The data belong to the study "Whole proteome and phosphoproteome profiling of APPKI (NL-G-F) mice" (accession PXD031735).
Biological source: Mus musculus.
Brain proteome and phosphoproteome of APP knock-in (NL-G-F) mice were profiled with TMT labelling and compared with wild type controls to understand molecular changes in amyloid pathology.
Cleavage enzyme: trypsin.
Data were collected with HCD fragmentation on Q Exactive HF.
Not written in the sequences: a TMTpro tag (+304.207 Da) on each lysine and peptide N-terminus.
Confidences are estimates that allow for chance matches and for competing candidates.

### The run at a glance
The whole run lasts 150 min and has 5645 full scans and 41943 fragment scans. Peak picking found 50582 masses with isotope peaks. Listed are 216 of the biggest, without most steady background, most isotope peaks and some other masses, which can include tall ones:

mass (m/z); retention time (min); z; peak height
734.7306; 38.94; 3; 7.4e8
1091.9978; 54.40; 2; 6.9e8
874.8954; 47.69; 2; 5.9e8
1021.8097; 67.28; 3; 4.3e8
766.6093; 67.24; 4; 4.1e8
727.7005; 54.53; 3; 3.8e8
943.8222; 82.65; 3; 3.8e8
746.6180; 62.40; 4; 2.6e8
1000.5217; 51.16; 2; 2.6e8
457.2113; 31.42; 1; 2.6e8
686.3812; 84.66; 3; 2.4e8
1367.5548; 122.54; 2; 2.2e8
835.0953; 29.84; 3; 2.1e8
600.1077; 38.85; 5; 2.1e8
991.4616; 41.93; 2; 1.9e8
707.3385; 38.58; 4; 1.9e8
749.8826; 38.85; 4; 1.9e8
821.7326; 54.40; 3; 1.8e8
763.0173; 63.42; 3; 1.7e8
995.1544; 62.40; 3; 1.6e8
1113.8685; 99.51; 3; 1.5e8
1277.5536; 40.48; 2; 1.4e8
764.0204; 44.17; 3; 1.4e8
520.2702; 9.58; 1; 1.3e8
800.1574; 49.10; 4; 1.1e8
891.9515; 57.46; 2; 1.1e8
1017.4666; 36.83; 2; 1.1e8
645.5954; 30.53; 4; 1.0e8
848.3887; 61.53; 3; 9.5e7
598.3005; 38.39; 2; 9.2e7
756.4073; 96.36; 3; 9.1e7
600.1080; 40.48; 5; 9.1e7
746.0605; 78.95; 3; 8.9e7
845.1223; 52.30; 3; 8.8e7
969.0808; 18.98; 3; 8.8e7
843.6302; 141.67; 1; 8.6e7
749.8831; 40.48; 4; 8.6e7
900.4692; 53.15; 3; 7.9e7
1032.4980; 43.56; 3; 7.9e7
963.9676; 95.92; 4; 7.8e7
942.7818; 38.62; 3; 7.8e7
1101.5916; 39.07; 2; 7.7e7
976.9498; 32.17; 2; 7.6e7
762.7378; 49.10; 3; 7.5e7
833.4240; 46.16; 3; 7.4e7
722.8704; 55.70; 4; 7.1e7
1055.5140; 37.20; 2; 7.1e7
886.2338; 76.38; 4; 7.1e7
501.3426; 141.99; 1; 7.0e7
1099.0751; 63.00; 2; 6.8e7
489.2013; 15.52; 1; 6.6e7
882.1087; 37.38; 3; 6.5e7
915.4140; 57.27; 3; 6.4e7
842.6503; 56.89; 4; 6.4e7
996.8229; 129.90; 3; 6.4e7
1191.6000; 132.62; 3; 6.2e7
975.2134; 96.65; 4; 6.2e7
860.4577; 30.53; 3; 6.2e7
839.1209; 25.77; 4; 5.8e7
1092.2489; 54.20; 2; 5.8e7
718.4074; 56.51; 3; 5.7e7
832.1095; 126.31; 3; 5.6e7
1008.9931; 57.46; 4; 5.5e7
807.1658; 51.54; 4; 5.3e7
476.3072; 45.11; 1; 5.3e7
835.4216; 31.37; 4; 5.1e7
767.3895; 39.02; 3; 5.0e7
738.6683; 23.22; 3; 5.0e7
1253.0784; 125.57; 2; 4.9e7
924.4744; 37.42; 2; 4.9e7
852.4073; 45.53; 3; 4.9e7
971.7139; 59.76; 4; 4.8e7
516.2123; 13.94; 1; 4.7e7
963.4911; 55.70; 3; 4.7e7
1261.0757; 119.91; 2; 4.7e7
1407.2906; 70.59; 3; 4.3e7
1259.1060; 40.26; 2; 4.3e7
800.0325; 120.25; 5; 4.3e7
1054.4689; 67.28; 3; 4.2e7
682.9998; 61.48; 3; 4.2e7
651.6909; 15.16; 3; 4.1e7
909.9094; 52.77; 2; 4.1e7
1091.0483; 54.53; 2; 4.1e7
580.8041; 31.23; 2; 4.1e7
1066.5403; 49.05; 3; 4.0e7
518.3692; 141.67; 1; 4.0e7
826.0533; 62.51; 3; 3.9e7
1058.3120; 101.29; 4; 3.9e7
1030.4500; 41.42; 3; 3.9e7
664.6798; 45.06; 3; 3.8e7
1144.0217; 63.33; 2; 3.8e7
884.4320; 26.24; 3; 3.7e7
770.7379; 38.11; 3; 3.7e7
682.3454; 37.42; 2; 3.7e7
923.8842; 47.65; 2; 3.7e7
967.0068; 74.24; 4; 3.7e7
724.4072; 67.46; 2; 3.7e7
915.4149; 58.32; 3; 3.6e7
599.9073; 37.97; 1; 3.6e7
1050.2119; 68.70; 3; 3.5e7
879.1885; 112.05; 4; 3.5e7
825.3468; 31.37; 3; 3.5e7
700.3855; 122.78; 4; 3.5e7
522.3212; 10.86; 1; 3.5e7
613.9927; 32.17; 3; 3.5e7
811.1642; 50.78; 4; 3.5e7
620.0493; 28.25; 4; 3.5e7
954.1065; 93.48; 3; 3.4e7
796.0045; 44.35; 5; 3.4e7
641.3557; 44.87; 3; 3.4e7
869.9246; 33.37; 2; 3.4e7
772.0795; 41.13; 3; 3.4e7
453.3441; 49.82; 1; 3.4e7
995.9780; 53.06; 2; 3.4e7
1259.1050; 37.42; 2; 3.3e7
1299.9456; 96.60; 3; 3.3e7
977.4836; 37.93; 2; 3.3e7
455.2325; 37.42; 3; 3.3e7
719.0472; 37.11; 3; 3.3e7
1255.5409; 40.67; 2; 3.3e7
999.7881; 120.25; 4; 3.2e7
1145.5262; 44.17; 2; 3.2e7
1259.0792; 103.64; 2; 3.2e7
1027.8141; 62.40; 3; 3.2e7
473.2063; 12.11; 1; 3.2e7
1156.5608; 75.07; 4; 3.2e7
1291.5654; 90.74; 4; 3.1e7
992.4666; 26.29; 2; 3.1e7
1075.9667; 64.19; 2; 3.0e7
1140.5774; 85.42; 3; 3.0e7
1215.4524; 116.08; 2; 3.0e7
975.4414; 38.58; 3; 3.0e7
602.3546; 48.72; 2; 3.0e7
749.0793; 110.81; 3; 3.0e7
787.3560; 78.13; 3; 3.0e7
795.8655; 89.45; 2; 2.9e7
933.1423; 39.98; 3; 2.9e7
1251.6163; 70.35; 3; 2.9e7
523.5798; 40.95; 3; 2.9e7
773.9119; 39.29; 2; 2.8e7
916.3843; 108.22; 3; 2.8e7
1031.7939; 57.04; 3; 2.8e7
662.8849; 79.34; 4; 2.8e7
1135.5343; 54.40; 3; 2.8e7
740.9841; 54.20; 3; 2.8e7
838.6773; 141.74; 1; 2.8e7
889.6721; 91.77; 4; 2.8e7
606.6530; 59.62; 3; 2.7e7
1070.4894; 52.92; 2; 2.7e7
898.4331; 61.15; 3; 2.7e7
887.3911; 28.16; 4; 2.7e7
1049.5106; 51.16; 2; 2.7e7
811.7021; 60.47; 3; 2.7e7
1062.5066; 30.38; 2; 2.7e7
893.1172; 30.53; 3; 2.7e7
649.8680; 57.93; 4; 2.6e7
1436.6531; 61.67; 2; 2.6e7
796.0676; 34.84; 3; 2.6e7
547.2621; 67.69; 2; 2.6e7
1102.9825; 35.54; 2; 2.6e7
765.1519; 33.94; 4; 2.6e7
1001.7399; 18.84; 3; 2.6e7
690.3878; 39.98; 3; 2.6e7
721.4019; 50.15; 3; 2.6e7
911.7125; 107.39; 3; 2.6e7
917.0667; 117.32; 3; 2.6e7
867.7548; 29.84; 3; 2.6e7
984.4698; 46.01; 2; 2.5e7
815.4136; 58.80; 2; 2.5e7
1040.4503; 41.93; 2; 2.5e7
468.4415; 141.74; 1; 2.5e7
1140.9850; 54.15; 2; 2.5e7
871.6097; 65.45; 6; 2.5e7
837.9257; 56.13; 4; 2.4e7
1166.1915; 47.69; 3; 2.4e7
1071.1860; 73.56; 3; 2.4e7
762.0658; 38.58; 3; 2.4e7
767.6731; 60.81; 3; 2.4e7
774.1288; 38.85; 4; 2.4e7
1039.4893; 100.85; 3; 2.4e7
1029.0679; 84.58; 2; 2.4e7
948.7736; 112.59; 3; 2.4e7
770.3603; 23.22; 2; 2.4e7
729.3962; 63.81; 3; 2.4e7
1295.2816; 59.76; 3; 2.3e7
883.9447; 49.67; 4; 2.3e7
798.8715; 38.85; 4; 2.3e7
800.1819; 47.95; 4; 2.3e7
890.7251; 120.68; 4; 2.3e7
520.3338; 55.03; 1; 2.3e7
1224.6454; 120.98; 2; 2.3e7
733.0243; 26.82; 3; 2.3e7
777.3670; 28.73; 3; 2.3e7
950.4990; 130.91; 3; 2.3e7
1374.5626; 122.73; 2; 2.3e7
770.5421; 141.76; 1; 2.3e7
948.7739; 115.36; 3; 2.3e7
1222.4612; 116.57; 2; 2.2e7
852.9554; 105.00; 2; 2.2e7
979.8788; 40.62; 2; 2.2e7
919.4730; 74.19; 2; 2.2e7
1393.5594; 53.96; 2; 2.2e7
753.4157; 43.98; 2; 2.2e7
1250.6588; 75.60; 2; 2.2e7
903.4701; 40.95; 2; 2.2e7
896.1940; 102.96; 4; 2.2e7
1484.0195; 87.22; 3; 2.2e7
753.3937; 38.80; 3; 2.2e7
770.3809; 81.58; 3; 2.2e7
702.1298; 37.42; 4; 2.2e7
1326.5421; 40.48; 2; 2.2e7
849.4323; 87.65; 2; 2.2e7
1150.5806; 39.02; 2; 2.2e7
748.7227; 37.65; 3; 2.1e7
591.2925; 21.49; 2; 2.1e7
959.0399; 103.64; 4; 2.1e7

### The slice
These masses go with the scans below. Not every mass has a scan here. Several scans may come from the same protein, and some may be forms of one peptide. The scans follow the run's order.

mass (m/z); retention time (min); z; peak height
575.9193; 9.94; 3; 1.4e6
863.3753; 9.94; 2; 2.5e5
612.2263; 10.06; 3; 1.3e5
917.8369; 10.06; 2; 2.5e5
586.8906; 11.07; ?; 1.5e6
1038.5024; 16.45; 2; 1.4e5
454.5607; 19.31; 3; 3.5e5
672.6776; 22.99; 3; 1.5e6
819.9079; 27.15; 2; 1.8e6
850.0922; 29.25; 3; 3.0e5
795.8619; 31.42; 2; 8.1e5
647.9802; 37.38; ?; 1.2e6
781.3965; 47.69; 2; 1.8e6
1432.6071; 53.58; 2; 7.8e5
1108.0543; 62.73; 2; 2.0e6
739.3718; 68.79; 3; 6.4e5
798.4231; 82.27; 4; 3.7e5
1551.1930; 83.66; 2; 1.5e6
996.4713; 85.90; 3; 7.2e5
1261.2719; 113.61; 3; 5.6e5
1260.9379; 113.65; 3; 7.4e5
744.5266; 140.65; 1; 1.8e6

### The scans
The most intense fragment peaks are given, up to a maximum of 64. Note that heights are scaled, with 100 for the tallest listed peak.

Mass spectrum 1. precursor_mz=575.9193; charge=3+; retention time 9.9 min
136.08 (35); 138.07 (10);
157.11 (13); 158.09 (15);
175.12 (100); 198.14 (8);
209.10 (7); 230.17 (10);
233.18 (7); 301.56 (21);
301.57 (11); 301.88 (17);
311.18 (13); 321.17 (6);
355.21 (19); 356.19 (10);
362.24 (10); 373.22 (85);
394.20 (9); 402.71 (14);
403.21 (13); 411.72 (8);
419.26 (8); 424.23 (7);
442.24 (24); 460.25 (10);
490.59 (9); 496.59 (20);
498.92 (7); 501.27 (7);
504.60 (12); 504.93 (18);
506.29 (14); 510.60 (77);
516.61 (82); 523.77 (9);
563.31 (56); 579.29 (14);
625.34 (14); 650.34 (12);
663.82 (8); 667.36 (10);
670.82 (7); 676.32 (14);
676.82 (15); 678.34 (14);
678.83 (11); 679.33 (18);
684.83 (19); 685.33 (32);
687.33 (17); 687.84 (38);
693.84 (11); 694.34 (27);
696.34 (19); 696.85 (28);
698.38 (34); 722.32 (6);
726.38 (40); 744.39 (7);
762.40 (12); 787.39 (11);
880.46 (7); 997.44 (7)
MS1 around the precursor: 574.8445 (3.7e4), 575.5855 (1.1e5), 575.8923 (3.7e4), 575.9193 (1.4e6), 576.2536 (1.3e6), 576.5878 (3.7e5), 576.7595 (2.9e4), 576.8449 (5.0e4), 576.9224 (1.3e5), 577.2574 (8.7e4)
Assigned peaks:
- 175.12: y1 +R
- 373.22: y3 +PT
- 362.24: b1 +G
- 419.26: b2 +G
- 506.29: b3 +S
- 563.31: b4 +G
- 726.38: b5 +Y
- 157.11: y1-H2O
- 158.09: y1-NH3
- 355.21: y3-H2O
- 356.19: y3-NH3
- 442.24: y4-H3PO4
- 698.38: a5
- 136.08: immonium Y
Top hit: GGSGYHS(+79.97)RS(+79.97)PTR
Est. probability: 95%

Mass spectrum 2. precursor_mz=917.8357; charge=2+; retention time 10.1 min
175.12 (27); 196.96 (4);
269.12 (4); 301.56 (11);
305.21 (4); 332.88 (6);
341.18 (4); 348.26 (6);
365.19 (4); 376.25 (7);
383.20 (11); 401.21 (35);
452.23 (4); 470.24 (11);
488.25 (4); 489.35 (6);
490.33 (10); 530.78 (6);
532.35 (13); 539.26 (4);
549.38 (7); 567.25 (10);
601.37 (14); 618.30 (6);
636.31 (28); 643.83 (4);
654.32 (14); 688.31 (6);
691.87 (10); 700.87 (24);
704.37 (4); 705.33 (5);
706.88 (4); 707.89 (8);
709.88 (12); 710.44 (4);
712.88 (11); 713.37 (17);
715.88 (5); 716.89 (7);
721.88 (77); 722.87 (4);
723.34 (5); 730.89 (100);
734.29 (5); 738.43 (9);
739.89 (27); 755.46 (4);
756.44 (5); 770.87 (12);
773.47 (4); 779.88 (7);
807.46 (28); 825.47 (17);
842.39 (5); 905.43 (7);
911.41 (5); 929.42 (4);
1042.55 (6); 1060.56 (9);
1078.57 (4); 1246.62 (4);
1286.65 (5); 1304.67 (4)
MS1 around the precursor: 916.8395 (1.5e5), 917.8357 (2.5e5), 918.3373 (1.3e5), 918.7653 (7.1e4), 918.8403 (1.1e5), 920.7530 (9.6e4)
Assigned peaks:
- 175.12: y1 +R
- 401.21: y3 +PE
- 376.25: b1 +A
- 532.35: b2 +R
- 383.20: y3-H2O
- 470.24: y4-H3PO4
- 734.29: y6-H3PO4
- 601.37: b3-H3PO4
- 738.43: b4-H3PO4
- 905.43: b5-H3PO4
- 348.26: a1
- 305.21: cleaved tag
Top hit: ARS(+79.97)HS(+79.97)PS(+79.97)S(+79.97)PER
Est. probability: 98%

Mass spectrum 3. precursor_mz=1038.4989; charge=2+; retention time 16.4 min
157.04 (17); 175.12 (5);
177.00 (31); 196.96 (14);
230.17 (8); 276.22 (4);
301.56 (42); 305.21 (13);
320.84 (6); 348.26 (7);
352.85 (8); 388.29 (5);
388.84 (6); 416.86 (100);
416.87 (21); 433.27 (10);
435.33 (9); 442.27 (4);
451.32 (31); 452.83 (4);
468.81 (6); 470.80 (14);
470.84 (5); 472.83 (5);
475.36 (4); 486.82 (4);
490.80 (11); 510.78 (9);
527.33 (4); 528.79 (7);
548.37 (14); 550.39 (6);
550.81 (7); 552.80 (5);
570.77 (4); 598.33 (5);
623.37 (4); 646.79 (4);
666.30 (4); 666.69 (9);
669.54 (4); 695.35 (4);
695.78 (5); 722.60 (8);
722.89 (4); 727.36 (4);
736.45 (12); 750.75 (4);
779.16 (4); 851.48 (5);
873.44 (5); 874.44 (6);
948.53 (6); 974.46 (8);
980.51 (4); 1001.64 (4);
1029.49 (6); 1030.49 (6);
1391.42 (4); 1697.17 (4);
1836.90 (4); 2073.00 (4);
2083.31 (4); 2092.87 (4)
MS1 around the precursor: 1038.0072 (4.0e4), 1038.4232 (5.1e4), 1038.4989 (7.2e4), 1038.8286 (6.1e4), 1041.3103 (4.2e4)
Assigned peaks:
- 451.32: y1 +K
- 550.39: y2 +V
- 736.45: y4 +GE
- 851.48: y5 +D
- 948.53: y6 +P
- 666.30: y9^2 +ESS(+79.97)
- 433.27: b1 +Q
- 873.44: b5
- 552.80: y8-H3PO4^2
- 1029.49: precursor-NH3^2
- 305.21: cleaved tag
- 874.44: b5 iso1
Top hit: QSHSESS(+79.97)PDGEVK via the M+1 peak
Est. probability: 75%
Alternatives: QSHSES(+79.97)SPDGEVK via the M+1 peak [20%]
Localization is not certain.

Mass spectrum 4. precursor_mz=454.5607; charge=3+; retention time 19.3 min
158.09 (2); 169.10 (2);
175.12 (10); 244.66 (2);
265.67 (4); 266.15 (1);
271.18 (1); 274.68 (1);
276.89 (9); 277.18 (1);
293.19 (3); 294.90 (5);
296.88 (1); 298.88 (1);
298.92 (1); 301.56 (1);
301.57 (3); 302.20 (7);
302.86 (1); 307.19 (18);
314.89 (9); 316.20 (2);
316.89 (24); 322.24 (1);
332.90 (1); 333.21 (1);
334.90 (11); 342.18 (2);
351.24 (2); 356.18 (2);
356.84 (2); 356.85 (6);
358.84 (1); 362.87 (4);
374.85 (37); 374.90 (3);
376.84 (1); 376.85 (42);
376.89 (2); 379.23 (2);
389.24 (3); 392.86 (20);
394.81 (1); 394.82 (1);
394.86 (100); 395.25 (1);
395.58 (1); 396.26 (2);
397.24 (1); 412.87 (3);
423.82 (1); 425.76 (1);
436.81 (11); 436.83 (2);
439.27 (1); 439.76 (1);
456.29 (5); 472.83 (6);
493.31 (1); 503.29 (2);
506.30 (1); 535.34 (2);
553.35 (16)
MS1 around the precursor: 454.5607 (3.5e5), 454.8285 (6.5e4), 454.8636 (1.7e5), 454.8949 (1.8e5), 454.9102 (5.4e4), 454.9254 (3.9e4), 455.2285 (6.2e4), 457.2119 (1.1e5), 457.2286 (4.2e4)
Assigned peaks:
- 175.12: y1 +R
- 456.29: y4 +PAI
- 553.35: y5 +P
- 277.18: y5^2
- 158.09: y1-NH3
- 271.18: y2-NH3
- 439.27: y4-NH3
- 265.67: b2-H3PO4^2
- 356.18: b3-H3PO4^2
Top hit: S(+79.97)RT(+79.97)PPAIR
Est. probability: 70%

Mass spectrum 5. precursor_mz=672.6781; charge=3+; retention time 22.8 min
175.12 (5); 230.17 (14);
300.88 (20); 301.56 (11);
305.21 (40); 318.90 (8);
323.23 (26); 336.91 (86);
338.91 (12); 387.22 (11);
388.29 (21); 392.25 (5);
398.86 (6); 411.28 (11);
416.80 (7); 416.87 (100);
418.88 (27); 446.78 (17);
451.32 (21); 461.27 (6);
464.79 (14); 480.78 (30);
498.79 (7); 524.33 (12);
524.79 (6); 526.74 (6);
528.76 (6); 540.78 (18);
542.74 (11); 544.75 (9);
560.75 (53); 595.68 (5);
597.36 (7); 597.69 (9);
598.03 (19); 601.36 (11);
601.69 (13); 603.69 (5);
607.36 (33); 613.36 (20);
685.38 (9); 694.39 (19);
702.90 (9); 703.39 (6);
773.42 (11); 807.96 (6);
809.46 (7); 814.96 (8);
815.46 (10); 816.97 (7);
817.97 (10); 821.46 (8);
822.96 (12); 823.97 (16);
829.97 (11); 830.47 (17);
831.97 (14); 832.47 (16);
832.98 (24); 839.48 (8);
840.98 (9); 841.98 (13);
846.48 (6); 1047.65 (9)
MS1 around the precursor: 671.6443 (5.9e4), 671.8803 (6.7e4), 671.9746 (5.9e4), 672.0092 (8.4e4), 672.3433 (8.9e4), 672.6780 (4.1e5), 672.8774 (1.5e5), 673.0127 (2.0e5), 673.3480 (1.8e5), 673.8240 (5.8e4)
Assigned peaks:
- 451.32: y1 +K
- 411.28: y4^2 +LTR
- 1047.65: y6 +PE
- 524.33: y6^2
- 392.25: b1 +S
- 461.27: b2-H3PO4
- 305.21: cleaved tag
Top hit: SS(+79.97)RSS(+79.97)PELTRK
Est. probability: 50%
Alternatives: SS(+79.97)RS(+79.97)SPELTRK [20%]; SSRS(+79.97)S(+79.97)PELTRK [20%]
Localization is not certain.

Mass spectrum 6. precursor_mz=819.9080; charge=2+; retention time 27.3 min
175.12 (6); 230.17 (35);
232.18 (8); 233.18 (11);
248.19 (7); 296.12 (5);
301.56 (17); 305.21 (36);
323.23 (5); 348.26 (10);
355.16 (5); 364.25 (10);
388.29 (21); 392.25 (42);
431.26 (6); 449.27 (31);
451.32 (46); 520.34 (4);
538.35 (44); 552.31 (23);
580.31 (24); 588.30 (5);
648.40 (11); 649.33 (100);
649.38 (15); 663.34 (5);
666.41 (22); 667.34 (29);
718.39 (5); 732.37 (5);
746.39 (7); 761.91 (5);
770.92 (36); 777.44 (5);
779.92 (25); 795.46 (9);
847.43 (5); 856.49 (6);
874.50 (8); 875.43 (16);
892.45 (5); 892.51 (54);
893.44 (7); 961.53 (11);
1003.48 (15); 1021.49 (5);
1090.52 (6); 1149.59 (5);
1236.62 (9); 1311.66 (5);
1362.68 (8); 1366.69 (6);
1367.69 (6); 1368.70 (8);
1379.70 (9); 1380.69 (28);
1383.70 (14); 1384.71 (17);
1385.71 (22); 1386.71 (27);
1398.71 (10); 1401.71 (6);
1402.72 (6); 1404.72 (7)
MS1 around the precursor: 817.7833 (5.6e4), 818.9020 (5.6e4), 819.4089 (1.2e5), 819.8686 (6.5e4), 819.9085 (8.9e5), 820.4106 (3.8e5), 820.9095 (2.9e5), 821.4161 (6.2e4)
Assigned peaks:
- 451.32: y1 +K
- 538.35: y2 +S
- 666.41: y3 +Q
- 795.46: y4 +E
- 892.51: y5 +P
- 392.25: b1 +S
- 449.27: b2 +G
- 580.31: b3 +M
- 520.34: y2-H2O
- 648.40: y3-H2O
- 649.38: y3-NH3
- 777.44: y4-H2O
- 874.50: y5-H2O
- 961.53: y6-H3PO4
- 1149.59: y8-H3PO4
- 431.26: b2-H2O
- 649.33: b4-H3PO4
- 746.39: b5-H3PO4
- 875.43: b6-H3PO4
- 1003.48: b7-H3PO4
- 1090.52: b8-H3PO4
- 364.25: a1
- 552.31: a3
- 770.92: precursor-H3PO4^2
- 355.16: internal-PEQ
- 305.21: cleaved tag
Top hit: SGMS(+79.97)PEQSK
Est. probability: 99%

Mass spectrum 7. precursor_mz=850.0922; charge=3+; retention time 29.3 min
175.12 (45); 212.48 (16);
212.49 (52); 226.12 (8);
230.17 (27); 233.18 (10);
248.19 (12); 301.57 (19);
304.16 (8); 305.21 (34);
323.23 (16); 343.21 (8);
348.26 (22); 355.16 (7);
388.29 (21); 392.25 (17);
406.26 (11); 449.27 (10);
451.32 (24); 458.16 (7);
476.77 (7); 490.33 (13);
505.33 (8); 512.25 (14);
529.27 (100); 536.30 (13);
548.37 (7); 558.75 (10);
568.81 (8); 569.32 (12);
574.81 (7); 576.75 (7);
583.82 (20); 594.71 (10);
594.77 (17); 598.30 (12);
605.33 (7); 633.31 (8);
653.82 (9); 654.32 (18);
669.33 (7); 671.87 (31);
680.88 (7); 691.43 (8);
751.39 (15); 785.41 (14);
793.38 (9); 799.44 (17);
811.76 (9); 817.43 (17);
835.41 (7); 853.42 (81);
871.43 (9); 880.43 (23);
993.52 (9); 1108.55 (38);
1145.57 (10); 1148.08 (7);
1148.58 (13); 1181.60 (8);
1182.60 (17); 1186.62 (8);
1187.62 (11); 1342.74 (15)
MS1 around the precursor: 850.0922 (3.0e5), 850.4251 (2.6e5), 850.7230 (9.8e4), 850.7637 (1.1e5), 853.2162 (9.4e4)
Assigned peaks:
- 175.12: y1 +R
- 304.16: y2 +E
- 529.27: y4 +PQ
- 392.25: b1 +S
- 449.27: b2 +G
- 536.30: b3 +S
- 751.39: b5 +SQ
- 880.43: b6 +E
- 993.52: b7 +L
- 1108.55: b8 +D
- 799.44: b10^2 +GK
- 512.25: y4-NH3
- 598.30: y5-H3PO4
- 669.33: y6-H3PO4
- 853.42: y8-H3PO4
- 1342.74: y10-H3PO4
- 671.87: y10-H3PO4^2
- 817.43: precursor-H3PO4^3
- 226.12: internal-PQ
- 355.16: internal-PQE
- 490.33: internal-GK
- 305.21: cleaved tag
Top hit: SGSSQELDGKPSAS(+79.97)PQER
Est. probability: 98%

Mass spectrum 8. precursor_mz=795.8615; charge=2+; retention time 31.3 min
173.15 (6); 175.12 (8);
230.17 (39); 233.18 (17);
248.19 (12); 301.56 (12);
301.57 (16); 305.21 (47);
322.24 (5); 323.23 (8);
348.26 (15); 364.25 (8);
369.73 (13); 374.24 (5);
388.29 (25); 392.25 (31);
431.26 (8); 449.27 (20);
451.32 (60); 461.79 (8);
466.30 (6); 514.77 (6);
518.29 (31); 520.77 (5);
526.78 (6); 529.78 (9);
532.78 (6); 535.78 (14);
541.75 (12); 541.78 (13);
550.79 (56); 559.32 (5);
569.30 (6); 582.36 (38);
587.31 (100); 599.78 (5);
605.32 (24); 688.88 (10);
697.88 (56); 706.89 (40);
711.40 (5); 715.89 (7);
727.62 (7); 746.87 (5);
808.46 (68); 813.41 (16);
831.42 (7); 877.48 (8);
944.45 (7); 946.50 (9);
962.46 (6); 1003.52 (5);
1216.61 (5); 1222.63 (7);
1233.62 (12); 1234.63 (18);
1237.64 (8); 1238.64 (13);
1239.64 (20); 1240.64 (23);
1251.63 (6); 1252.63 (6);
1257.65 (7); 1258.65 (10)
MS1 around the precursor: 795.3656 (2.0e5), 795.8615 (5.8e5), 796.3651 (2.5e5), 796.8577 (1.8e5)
Assigned peaks:
- 451.32: y1 +K
- 582.36: y2 +M
- 711.40: y3 +E
- 808.46: y4 +P
- 392.25: b1 +S
- 449.27: b2 +G
- 877.48: y5-H3PO4
- 431.26: b2-H2O
- 518.29: b3-H3PO4
- 364.25: a1
- 746.87: precursor-H3PO4^2
- 305.21: cleaved tag
Top hit: SGS(+79.97)S(+79.97)PEMK
Est. probability: 99%

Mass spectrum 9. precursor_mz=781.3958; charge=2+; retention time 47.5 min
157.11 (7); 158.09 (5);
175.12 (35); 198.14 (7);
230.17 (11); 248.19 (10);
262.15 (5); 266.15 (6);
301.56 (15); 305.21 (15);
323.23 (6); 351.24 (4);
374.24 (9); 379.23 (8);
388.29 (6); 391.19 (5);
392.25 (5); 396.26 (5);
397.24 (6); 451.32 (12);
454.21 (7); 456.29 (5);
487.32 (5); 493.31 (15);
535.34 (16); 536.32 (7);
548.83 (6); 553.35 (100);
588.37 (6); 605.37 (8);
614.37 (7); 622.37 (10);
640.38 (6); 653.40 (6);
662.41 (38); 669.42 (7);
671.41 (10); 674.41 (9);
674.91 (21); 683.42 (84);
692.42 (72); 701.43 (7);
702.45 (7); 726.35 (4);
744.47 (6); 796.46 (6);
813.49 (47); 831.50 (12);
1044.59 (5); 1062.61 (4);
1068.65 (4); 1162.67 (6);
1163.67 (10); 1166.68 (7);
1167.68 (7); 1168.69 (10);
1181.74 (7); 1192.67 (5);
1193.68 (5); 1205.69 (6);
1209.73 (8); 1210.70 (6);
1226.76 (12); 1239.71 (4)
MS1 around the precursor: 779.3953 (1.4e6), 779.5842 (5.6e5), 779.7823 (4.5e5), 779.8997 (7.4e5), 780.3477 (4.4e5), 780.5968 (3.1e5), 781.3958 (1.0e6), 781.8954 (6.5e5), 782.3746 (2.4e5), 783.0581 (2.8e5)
Assigned peaks:
- 175.12: y1 +R
- 456.29: y4 +PAI
- 553.35: y5 +P
- 392.25: b1 +S
- 157.11: y1-H2O
- 158.09: y1-NH3
- 536.32: y5-NH3
- 622.37: y6-H3PO4
- 487.32: b2-H2O
- 588.37: b3-H3PO4
- 744.47: b4-H3PO4
- 266.15: internal-PPA
- 379.23: internal-PPAI
- 305.21: cleaved tag
Top hit: SLT(+79.97)RS(+79.97)PPAIR
Est. probability: 80%
Alternatives: S(+79.97)LTRS(+79.97)PPAIR [15%]
Localization is not certain.

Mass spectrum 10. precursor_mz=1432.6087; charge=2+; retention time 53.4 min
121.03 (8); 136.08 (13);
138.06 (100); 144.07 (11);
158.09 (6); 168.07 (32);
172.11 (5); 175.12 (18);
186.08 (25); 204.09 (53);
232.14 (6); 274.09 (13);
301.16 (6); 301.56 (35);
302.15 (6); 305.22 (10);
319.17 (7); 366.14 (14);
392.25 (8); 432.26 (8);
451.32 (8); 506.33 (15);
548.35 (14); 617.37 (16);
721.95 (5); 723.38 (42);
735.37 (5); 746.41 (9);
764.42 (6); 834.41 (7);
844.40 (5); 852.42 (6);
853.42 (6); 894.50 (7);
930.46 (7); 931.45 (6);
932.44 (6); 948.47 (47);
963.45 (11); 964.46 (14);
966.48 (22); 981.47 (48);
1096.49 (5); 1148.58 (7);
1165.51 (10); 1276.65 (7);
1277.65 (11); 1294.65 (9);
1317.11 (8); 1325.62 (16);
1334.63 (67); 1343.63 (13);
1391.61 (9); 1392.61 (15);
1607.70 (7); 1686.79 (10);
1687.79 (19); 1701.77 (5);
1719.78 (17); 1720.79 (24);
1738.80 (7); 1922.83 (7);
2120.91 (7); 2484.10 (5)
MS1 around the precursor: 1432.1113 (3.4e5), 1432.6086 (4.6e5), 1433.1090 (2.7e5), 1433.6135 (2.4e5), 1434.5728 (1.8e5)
Assigned peaks:
- 175.12: y1 +R
- 232.14: y2 +G
- 319.17: y3 +S
- 432.26: y4 +L
- 723.38: y7 +GYA
- 852.42: y8 +E
- 981.47: y9 +E
- 1096.49: y10 +D
- 392.25: b1 +S
- 548.35: b2 +R
- 764.42: b4 +SE
- 158.09: y1-NH3
- 301.16: y3-H2O
- 302.15: y3-NH3
- 834.41: y8-H2O
- 963.45: y9-H2O
- 1165.51: y11-H3PO4
- 1391.61: y13-H3PO4
- 1719.78: y16-H3PO4
- 617.37: b3-H2O
- 746.41: b4-H2O
- 948.47: b6-H3PO4
- 1148.58: b8-H3PO4
- 1276.65: b9-H3PO4
- 136.08: immonium Y
- 305.22: cleaved tag
- 853.42: y8 iso1
- 964.46: y9-H2O iso1
- 1277.65: b9-H3PO4 iso1
- 1392.61: y13-H3PO4 iso1
- 1720.79: y16-H3PO4 iso1
Top hit: SRSES(+79.97)DLSQPES(+79.97)DEEGYALSGR via the M+1 peak
Est. probability: 50%
Alternatives: SRS(+79.97)ESDLSQPES(+79.97)DEEGYALSGR via the M+1 peak [40%]; SRSESDLS(+79.97)QPES(+79.97)DEEGYALSGR via the M+1 peak [10%]
Localization is not certain.

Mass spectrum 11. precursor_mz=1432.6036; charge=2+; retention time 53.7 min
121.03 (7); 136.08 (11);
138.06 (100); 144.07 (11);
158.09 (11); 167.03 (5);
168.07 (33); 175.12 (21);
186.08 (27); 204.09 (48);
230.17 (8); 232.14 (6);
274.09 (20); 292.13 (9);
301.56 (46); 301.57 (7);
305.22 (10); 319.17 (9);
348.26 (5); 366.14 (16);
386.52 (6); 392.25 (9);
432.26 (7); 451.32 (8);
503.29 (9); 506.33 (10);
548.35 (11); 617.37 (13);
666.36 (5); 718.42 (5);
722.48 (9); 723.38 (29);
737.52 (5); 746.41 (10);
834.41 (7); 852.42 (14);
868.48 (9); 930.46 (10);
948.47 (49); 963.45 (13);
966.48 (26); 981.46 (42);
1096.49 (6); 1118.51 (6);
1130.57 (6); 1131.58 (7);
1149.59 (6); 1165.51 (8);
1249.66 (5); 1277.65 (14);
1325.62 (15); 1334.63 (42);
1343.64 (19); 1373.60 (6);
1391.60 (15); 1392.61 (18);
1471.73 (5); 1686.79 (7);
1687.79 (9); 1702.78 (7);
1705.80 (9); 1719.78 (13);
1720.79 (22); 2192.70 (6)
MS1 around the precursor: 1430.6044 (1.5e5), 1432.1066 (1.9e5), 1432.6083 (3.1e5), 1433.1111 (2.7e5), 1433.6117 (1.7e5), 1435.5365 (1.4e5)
Assigned peaks:
- 175.12: y1 +R
- 232.14: y2 +G
- 319.17: y3 +S
- 432.26: y4 +L
- 503.29: y5 +A
- 666.36: y6 +Y
- 723.38: y7 +G
- 852.42: y8 +E
- 981.46: y9 +E
- 1096.49: y10 +D
- 392.25: b1 +S
- 548.35: b2 +R
- 158.09: y1-NH3
- 834.41: y8-H2O
- 963.45: y9-H2O
- 1165.51: y11-H3PO4
- 1391.60: y13-H3PO4
- 1719.78: y16-H3PO4
- 617.37: b3-H3PO4
- 746.41: b4-H3PO4
- 948.47: b6-H3PO4
- 292.13: internal-GYA
- 136.08: immonium Y
- 305.22: cleaved tag
- 1392.61: y13-H3PO4 iso1
- 1720.79: y16-H3PO4 iso1
Top hit: SRS(+79.97)ESDLSQPES(+79.97)DEEGYALSGR via the M+1 peak
Est. probability: 75%
Alternatives: SRSES(+79.97)DLSQPES(+79.97)DEEGYALSGR via the M+1 peak [15%]
Localization is not certain.

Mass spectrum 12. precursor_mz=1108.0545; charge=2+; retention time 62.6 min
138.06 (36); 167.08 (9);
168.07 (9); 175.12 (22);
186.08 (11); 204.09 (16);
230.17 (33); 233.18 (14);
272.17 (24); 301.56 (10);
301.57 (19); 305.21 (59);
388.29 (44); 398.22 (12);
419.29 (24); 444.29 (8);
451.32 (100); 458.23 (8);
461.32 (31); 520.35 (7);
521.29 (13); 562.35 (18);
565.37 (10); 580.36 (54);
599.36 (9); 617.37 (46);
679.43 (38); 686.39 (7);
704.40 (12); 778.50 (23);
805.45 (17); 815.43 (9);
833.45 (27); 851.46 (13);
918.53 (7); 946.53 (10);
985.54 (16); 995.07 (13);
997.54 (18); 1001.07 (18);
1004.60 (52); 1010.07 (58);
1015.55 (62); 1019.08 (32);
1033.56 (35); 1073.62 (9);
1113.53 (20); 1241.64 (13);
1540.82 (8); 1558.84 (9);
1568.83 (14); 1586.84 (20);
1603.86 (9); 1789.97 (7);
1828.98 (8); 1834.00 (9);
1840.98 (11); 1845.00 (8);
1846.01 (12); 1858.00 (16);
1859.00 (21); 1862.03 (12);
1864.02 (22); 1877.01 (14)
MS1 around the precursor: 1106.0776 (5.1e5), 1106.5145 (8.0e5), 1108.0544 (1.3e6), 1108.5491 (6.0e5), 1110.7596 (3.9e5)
Assigned peaks:
- 451.32: y1 +K
- 580.36: y2 +E
- 679.43: y3 +V
- 778.50: y4 +V
- 1004.60: y6 +PE
- 461.32: b1 +R
- 562.35: y2-H2O
- 1073.62: y7-H3PO4
- 617.37: b3-H3PO4
- 704.40: b4-H3PO4
- 833.45: b5-H3PO4
- 946.53: b6-H3PO4
- 1113.53: b7-H3PO4
- 520.35: a2
- 305.21: cleaved tag
Top hit: RSS(+79.97)SELS(+79.97)PEVVEK
Est. probability: 50%
Alternatives: RSSS(+79.97)ELS(+79.97)PEVVEK [30%]; RS(+79.97)SSELS(+79.97)PEVVEK [20%]
Localization is not certain.

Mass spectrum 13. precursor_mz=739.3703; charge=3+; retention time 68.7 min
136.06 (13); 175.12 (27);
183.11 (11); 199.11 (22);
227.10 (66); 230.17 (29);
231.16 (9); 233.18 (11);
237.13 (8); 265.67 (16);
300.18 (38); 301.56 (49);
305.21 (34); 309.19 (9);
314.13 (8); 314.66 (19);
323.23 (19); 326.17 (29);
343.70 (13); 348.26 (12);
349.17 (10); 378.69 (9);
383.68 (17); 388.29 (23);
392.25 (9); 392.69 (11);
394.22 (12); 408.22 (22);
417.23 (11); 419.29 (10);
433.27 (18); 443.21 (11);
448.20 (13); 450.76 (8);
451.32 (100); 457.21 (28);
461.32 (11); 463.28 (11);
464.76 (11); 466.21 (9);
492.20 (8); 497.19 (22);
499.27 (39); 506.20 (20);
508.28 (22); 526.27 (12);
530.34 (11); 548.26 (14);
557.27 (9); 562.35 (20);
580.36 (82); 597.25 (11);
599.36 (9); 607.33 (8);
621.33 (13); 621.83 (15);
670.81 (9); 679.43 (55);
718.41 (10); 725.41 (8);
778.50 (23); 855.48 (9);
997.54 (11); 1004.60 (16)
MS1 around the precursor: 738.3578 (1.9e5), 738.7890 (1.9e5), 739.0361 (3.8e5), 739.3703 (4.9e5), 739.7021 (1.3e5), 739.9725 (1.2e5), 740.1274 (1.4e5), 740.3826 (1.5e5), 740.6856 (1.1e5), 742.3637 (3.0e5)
Assigned peaks:
- 451.32: y1 +K
- 580.36: y2 +E
- 679.43: y3 +V
- 778.50: y4 +V
- 1004.60: y6 +PE
- 461.32: b1 +R
- 231.16: b1^2
- 314.66: b2^2 +S(+79.97)
- 506.20: b5^2 +SS(+79.97)E
- 562.35: y2-H2O
- 530.34: b2-H3PO4
- 265.67: b2-H3PO4^2
- 309.19: b3-H3PO4^2
- 349.17: b3-H2O^2
- 392.69: b4-H3PO4^2
- 457.21: b5-H3PO4^2
- 497.19: b5-H2O^2
- 557.27: b7-H3PO4^2
- 597.25: b7-H2O^2
- 314.13: internal-SPE
- 326.17: internal-PEV
- 305.21: cleaved tag
Top hit: RS(+79.97)SS(+79.97)ELSPEVVEK via the M+1 peak
Est. probability: 50%
Alternatives: RS(+79.97)S(+79.97)SELSPEVVEK via the M+1 peak [40%]
Localization is not certain.

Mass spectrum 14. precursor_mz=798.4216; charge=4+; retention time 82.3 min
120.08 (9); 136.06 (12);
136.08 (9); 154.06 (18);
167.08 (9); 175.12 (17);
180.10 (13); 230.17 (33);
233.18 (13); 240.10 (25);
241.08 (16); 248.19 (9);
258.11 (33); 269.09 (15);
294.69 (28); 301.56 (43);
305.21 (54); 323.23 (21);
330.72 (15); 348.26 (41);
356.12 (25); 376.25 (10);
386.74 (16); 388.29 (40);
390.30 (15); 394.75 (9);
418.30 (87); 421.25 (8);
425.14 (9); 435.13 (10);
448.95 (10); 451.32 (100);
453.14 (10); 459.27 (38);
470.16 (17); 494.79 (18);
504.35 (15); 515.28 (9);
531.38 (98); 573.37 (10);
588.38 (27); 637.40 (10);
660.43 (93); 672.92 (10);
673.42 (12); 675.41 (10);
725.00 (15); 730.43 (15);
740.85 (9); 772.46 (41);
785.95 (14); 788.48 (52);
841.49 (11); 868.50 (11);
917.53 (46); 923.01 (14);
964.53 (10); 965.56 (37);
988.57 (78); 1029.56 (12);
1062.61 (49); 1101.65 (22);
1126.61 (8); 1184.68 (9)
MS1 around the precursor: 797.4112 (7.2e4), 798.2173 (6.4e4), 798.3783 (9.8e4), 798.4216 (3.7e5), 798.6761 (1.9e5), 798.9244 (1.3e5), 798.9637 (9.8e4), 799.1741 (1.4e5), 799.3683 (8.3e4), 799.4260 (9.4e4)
Assigned peaks:
- 451.32: y1 +K
- 588.38: y2 +H
- 294.69: y2^2
- 675.41: y3 +S
- 772.46: y4 +P
- 386.74: y4^2
- 418.30: b1 +L
- 531.38: b2 +L
- 660.43: b3 +E
- 788.48: b4 +Q
- 917.53: b5 +E
- 988.57: b6 +A
- 1101.65: b7 +L
- 1126.61: b14^2
- 841.49: y5-H3PO4
- 421.25: y5-H3PO4^2
- 637.40: y6-H3PO4^2
- 672.92: y7-H3PO4^2
- 730.43: y8-H3PO4^2
- 923.01: y11-H3PO4^2
- 1184.68: b8-CH4SO
- 390.30: a1
- 240.10: internal-EQ-H2O
- 258.11: internal-EQ
- 504.35: internal-AK
- 305.21: cleaved tag
- 673.42: y7-H3PO4^2 iso1
Top hit: LLEQEALM(+15.99)EQQDAKS(+79.97)PSHK
Est. probability: 99%

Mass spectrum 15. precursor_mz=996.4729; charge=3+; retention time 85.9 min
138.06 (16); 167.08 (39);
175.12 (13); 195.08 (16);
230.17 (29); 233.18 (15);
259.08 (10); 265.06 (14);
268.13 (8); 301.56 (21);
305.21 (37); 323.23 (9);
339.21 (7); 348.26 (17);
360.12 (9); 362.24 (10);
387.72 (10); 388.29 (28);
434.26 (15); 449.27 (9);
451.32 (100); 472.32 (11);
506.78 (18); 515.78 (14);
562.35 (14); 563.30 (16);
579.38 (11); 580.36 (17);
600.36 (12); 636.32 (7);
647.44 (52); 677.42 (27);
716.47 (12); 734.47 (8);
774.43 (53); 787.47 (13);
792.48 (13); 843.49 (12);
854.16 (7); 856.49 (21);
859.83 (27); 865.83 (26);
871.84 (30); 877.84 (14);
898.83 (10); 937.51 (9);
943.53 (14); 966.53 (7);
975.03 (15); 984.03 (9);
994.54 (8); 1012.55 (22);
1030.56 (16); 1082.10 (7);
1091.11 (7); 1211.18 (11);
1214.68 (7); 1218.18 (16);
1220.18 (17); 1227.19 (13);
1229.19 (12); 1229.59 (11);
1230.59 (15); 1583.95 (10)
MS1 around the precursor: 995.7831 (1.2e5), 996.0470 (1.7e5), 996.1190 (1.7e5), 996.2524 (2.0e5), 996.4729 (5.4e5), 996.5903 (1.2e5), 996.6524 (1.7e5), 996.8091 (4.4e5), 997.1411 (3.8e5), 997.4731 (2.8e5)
Assigned peaks:
- 451.32: y1 +K
- 647.44: y3 +PV
- 734.47: y4 +S
- 362.24: b1 +G
- 449.27: b2 +S
- 562.35: b3 +L
- 716.47: y4-H2O
- 563.30: y7-NH3^2
- 1583.95: y12-H3PO4
- 792.48: y12-H3PO4^2
- 787.47: b5-H2O
- 305.21: cleaved tag
Top hit: GSLSRS(+79.97)S(+79.97)S(+79.97)PVTELT(+79.97)ARSPVK
Est. probability: 15%
Alternatives: GSLS(+79.97)RSS(+79.97)S(+79.97)PVTELT(+79.97)ARSPVK [15%]; GSLS(+79.97)RS(+79.97)SS(+79.97)PVTELT(+79.97)ARSPVK [10%]; GSLSRS(+79.97)S(+79.97)S(+79.97)PVTELTARS(+79.97)PVK [10%]
Localization is not certain.

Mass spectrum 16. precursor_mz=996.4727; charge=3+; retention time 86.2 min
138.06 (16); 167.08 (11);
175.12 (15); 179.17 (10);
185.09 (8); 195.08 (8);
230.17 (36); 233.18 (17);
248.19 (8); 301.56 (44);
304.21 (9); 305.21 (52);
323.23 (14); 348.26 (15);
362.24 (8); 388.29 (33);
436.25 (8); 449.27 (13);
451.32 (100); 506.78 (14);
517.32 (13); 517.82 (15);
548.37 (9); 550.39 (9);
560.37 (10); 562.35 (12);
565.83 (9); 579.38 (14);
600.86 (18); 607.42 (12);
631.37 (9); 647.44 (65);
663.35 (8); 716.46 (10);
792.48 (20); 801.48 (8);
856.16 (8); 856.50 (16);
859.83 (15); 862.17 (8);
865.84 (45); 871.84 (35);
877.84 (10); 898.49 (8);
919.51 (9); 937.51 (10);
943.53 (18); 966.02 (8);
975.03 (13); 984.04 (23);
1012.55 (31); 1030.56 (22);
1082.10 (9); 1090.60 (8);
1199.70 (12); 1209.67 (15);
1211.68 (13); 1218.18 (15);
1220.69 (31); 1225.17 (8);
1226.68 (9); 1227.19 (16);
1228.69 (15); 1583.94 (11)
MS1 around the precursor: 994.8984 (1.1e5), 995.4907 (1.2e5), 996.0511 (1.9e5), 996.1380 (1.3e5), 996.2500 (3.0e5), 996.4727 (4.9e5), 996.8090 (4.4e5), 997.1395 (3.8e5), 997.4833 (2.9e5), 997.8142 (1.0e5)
Assigned peaks:
- 451.32: y1 +K
- 550.39: y2 +V
- 647.44: y3 +P
- 362.24: b1 +G
- 449.27: b2 +S
- 562.35: b3 +L
- 716.46: y4-H3PO4
- 1583.94: y12-H3PO4
- 792.48: y12-H3PO4^2
- 631.37: b4-H3PO4
- 305.21: cleaved tag
Top hit: GSLS(+79.97)RS(+79.97)SS(+79.97)PVTELTARS(+79.97)PVK
Est. probability: 40%
Alternatives: GSLS(+79.97)RSS(+79.97)S(+79.97)PVTELTARS(+79.97)PVK [20%]; GSLSRS(+79.97)S(+79.97)S(+79.97)PVTELTARS(+79.97)PVK [10%]; GSLS(+79.97)RS(+79.97)SS(+79.97)PVTELT(+79.97)ARSPVK [5%]
Localization is not certain.

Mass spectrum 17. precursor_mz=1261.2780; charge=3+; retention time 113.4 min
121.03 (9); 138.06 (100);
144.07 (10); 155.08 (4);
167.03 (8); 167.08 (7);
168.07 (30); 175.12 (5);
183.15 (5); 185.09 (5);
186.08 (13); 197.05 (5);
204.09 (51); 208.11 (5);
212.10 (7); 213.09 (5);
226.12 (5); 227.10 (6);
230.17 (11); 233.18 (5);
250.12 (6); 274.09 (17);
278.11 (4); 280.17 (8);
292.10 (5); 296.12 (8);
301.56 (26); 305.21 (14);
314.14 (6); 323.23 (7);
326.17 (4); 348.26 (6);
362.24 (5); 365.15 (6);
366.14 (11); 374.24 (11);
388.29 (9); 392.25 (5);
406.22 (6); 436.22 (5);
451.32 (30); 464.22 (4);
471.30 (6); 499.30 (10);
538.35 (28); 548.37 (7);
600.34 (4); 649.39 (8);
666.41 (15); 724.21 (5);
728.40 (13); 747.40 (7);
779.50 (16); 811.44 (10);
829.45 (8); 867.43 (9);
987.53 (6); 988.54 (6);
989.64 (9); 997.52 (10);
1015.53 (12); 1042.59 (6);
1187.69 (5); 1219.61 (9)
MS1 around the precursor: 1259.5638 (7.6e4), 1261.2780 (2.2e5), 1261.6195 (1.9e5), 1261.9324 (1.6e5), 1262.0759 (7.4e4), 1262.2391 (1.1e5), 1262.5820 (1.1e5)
Assigned peaks:
- 451.32: y1 +K
- 538.35: y2 +S
- 666.41: y3 +Q
- 779.50: y4 +L
- 989.64: y6 +PL
- 362.24: b1 +G
- 499.30: b2 +H
- 600.34: b3 +T
- 728.40: b4 +Q
- 829.45: b5 +T
- 1015.53: b6 +W
- 649.39: y3-NH3
- 1187.69: y8-H3PO4
- 811.44: b5-H2O
- 406.22: b5-H2O^2
- 997.52: b6-H2O
- 471.30: a2
- 987.53: a6
- 296.12: internal-PDT-H2O
- 314.14: internal-PDT
- 326.17: internal-PEV
- 305.21: cleaved tag
- 988.54: a6 iso1
Top hit: GHTQTWPDTSS(+79.97)PEVMQTQVES(+79.97)PLLQSK via the M+2 peak
Est. probability: 40%
Alternatives: GHTQTWPDTSSPEVMQT(+79.97)QVES(+79.97)PLLQSK via the M+2 peak [15%]; GHTQTWPDTS(+79.97)SPEVMQTQVES(+79.97)PLLQSK via the M+2 peak [10%]; GHTQTWPDT(+79.97)SSPEVMQTQVES(+79.97)PLLQSK via the M+2 peak [10%]
Localization is not certain.

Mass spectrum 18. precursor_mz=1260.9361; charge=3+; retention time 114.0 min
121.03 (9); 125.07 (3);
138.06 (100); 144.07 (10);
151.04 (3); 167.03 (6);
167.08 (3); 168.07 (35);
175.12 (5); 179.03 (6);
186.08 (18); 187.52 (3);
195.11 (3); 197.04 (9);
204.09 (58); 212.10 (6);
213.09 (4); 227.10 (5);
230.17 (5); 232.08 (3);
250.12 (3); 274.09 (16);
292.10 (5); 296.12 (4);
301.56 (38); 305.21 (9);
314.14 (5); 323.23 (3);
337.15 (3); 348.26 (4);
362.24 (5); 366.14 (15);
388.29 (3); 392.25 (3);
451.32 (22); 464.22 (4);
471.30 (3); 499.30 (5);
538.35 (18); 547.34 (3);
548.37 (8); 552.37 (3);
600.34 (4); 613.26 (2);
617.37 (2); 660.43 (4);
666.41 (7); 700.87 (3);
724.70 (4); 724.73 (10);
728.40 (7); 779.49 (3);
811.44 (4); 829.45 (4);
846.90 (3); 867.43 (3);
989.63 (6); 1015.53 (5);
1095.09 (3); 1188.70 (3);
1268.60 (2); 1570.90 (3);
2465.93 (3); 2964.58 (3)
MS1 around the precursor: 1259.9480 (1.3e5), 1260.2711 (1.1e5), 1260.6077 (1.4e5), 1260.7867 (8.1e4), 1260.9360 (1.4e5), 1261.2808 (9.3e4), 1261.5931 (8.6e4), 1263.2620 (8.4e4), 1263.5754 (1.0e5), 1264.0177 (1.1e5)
Assigned peaks:
- 451.32: y1 +K
- 538.35: y2 +S
- 666.41: y3 +Q
- 779.49: y4 +L
- 989.63: y6 +PL
- 362.24: b1 +G
- 499.30: b2 +H
- 600.34: b3 +T
- 728.40: b4 +Q
- 829.45: b5 +T
- 1015.53: b6 +W
- 811.44: b5-H2O
- 471.30: a2
- 305.21: cleaved tag
Top hit: GHTQTWPDTSS(+79.97)PEVMQTQVES(+79.97)PLLQSK via the M+1 peak
Est. probability: 45%
Alternatives: GHTQTWPDTSSPEVMQT(+79.97)QVES(+79.97)PLLQSK via the M+1 peak [10%]; GHTQTWPDTS(+79.97)SPEVMQTQVES(+79.97)PLLQSK via the M+1 peak [10%]; GHTQTWPDT(+79.97)SSPEVMQTQVES(+79.97)PLLQSK via the M+1 peak [10%]
Localization is not certain.

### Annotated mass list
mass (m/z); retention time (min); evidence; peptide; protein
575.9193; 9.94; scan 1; GGSGYHS(+79.97)RS(+79.97)PTR; Srrm2
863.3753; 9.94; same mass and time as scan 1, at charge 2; GGSGYHS(+79.97)RS(+79.97)PTR; Srrm2
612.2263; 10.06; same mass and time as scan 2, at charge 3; ARS(+79.97)HS(+79.97)PS(+79.97)S(+79.97)PER; Srrm2
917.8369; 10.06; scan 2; ARS(+79.97)HS(+79.97)PS(+79.97)S(+79.97)PER; Srrm2
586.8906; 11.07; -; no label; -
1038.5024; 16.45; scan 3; QSHSESS(+79.97)PDGEVK via the M+1 peak (site uncertain); Srrm2
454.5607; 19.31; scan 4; S(+79.97)RT(+79.97)PPAIR (uncertain); Srrm2, if the peptide is right
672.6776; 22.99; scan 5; SS(+79.97)RSS(+79.97)PELTRK (site uncertain); Srrm2
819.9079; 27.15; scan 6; SGMS(+79.97)PEQSK; Srrm2
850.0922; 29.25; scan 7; SGSSQELDGKPSAS(+79.97)PQER; Srrm2
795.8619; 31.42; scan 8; SGS(+79.97)S(+79.97)PEMK; Srrm2
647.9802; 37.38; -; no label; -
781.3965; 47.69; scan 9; SLT(+79.97)RS(+79.97)PPAIR (site uncertain); Srrm2
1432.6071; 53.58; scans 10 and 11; SRS(+79.97)ESDLSQPES(+79.97)DEEGYALSGR via the M+1 peak (site uncertain); Herc1
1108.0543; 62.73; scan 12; RSS(+79.97)SELS(+79.97)PEVVEK (site uncertain); Srrm2
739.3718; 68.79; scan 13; RS(+79.97)SS(+79.97)ELSPEVVEK via the M+1 peak (site uncertain); Srrm2
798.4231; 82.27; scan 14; LLEQEALM(+15.99)EQQDAKS(+79.97)PSHK; Fmnl2
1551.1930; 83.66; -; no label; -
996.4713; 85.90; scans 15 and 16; GSLS(+79.97)RS(+79.97)SS(+79.97)PVTELTARS(+79.97)PVK (only a guess); Srrm2, if the peptide is right
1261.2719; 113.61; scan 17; GHTQTWPDTSS(+79.97)PEVMQTQVES(+79.97)PLLQSK via the M+2 peak (only a guess); Srrm2, if the peptide is right
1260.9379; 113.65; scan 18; GHTQTWPDTSS(+79.97)PEVMQTQVES(+79.97)PLLQSK via the M+1 peak (only a guess); Srrm2, if the peptide is right
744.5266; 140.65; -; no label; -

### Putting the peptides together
- Scans 1, 2, 3, 5, 6, 7, 8, 9, 12 and 13: 9 peptides of Serine/arginine repetitive matrix protein 2 (Srrm2, Q8BTI8). These scans cover residues 845-857, 1094-1102, 1337-1349, 1451-1461, 1495-1512, 1554-1561, 1646-1656, 1772-1783 and 2019-2028 of its 2703 residues. Scans 4, 15, 16, 17 and 18 may belong here too.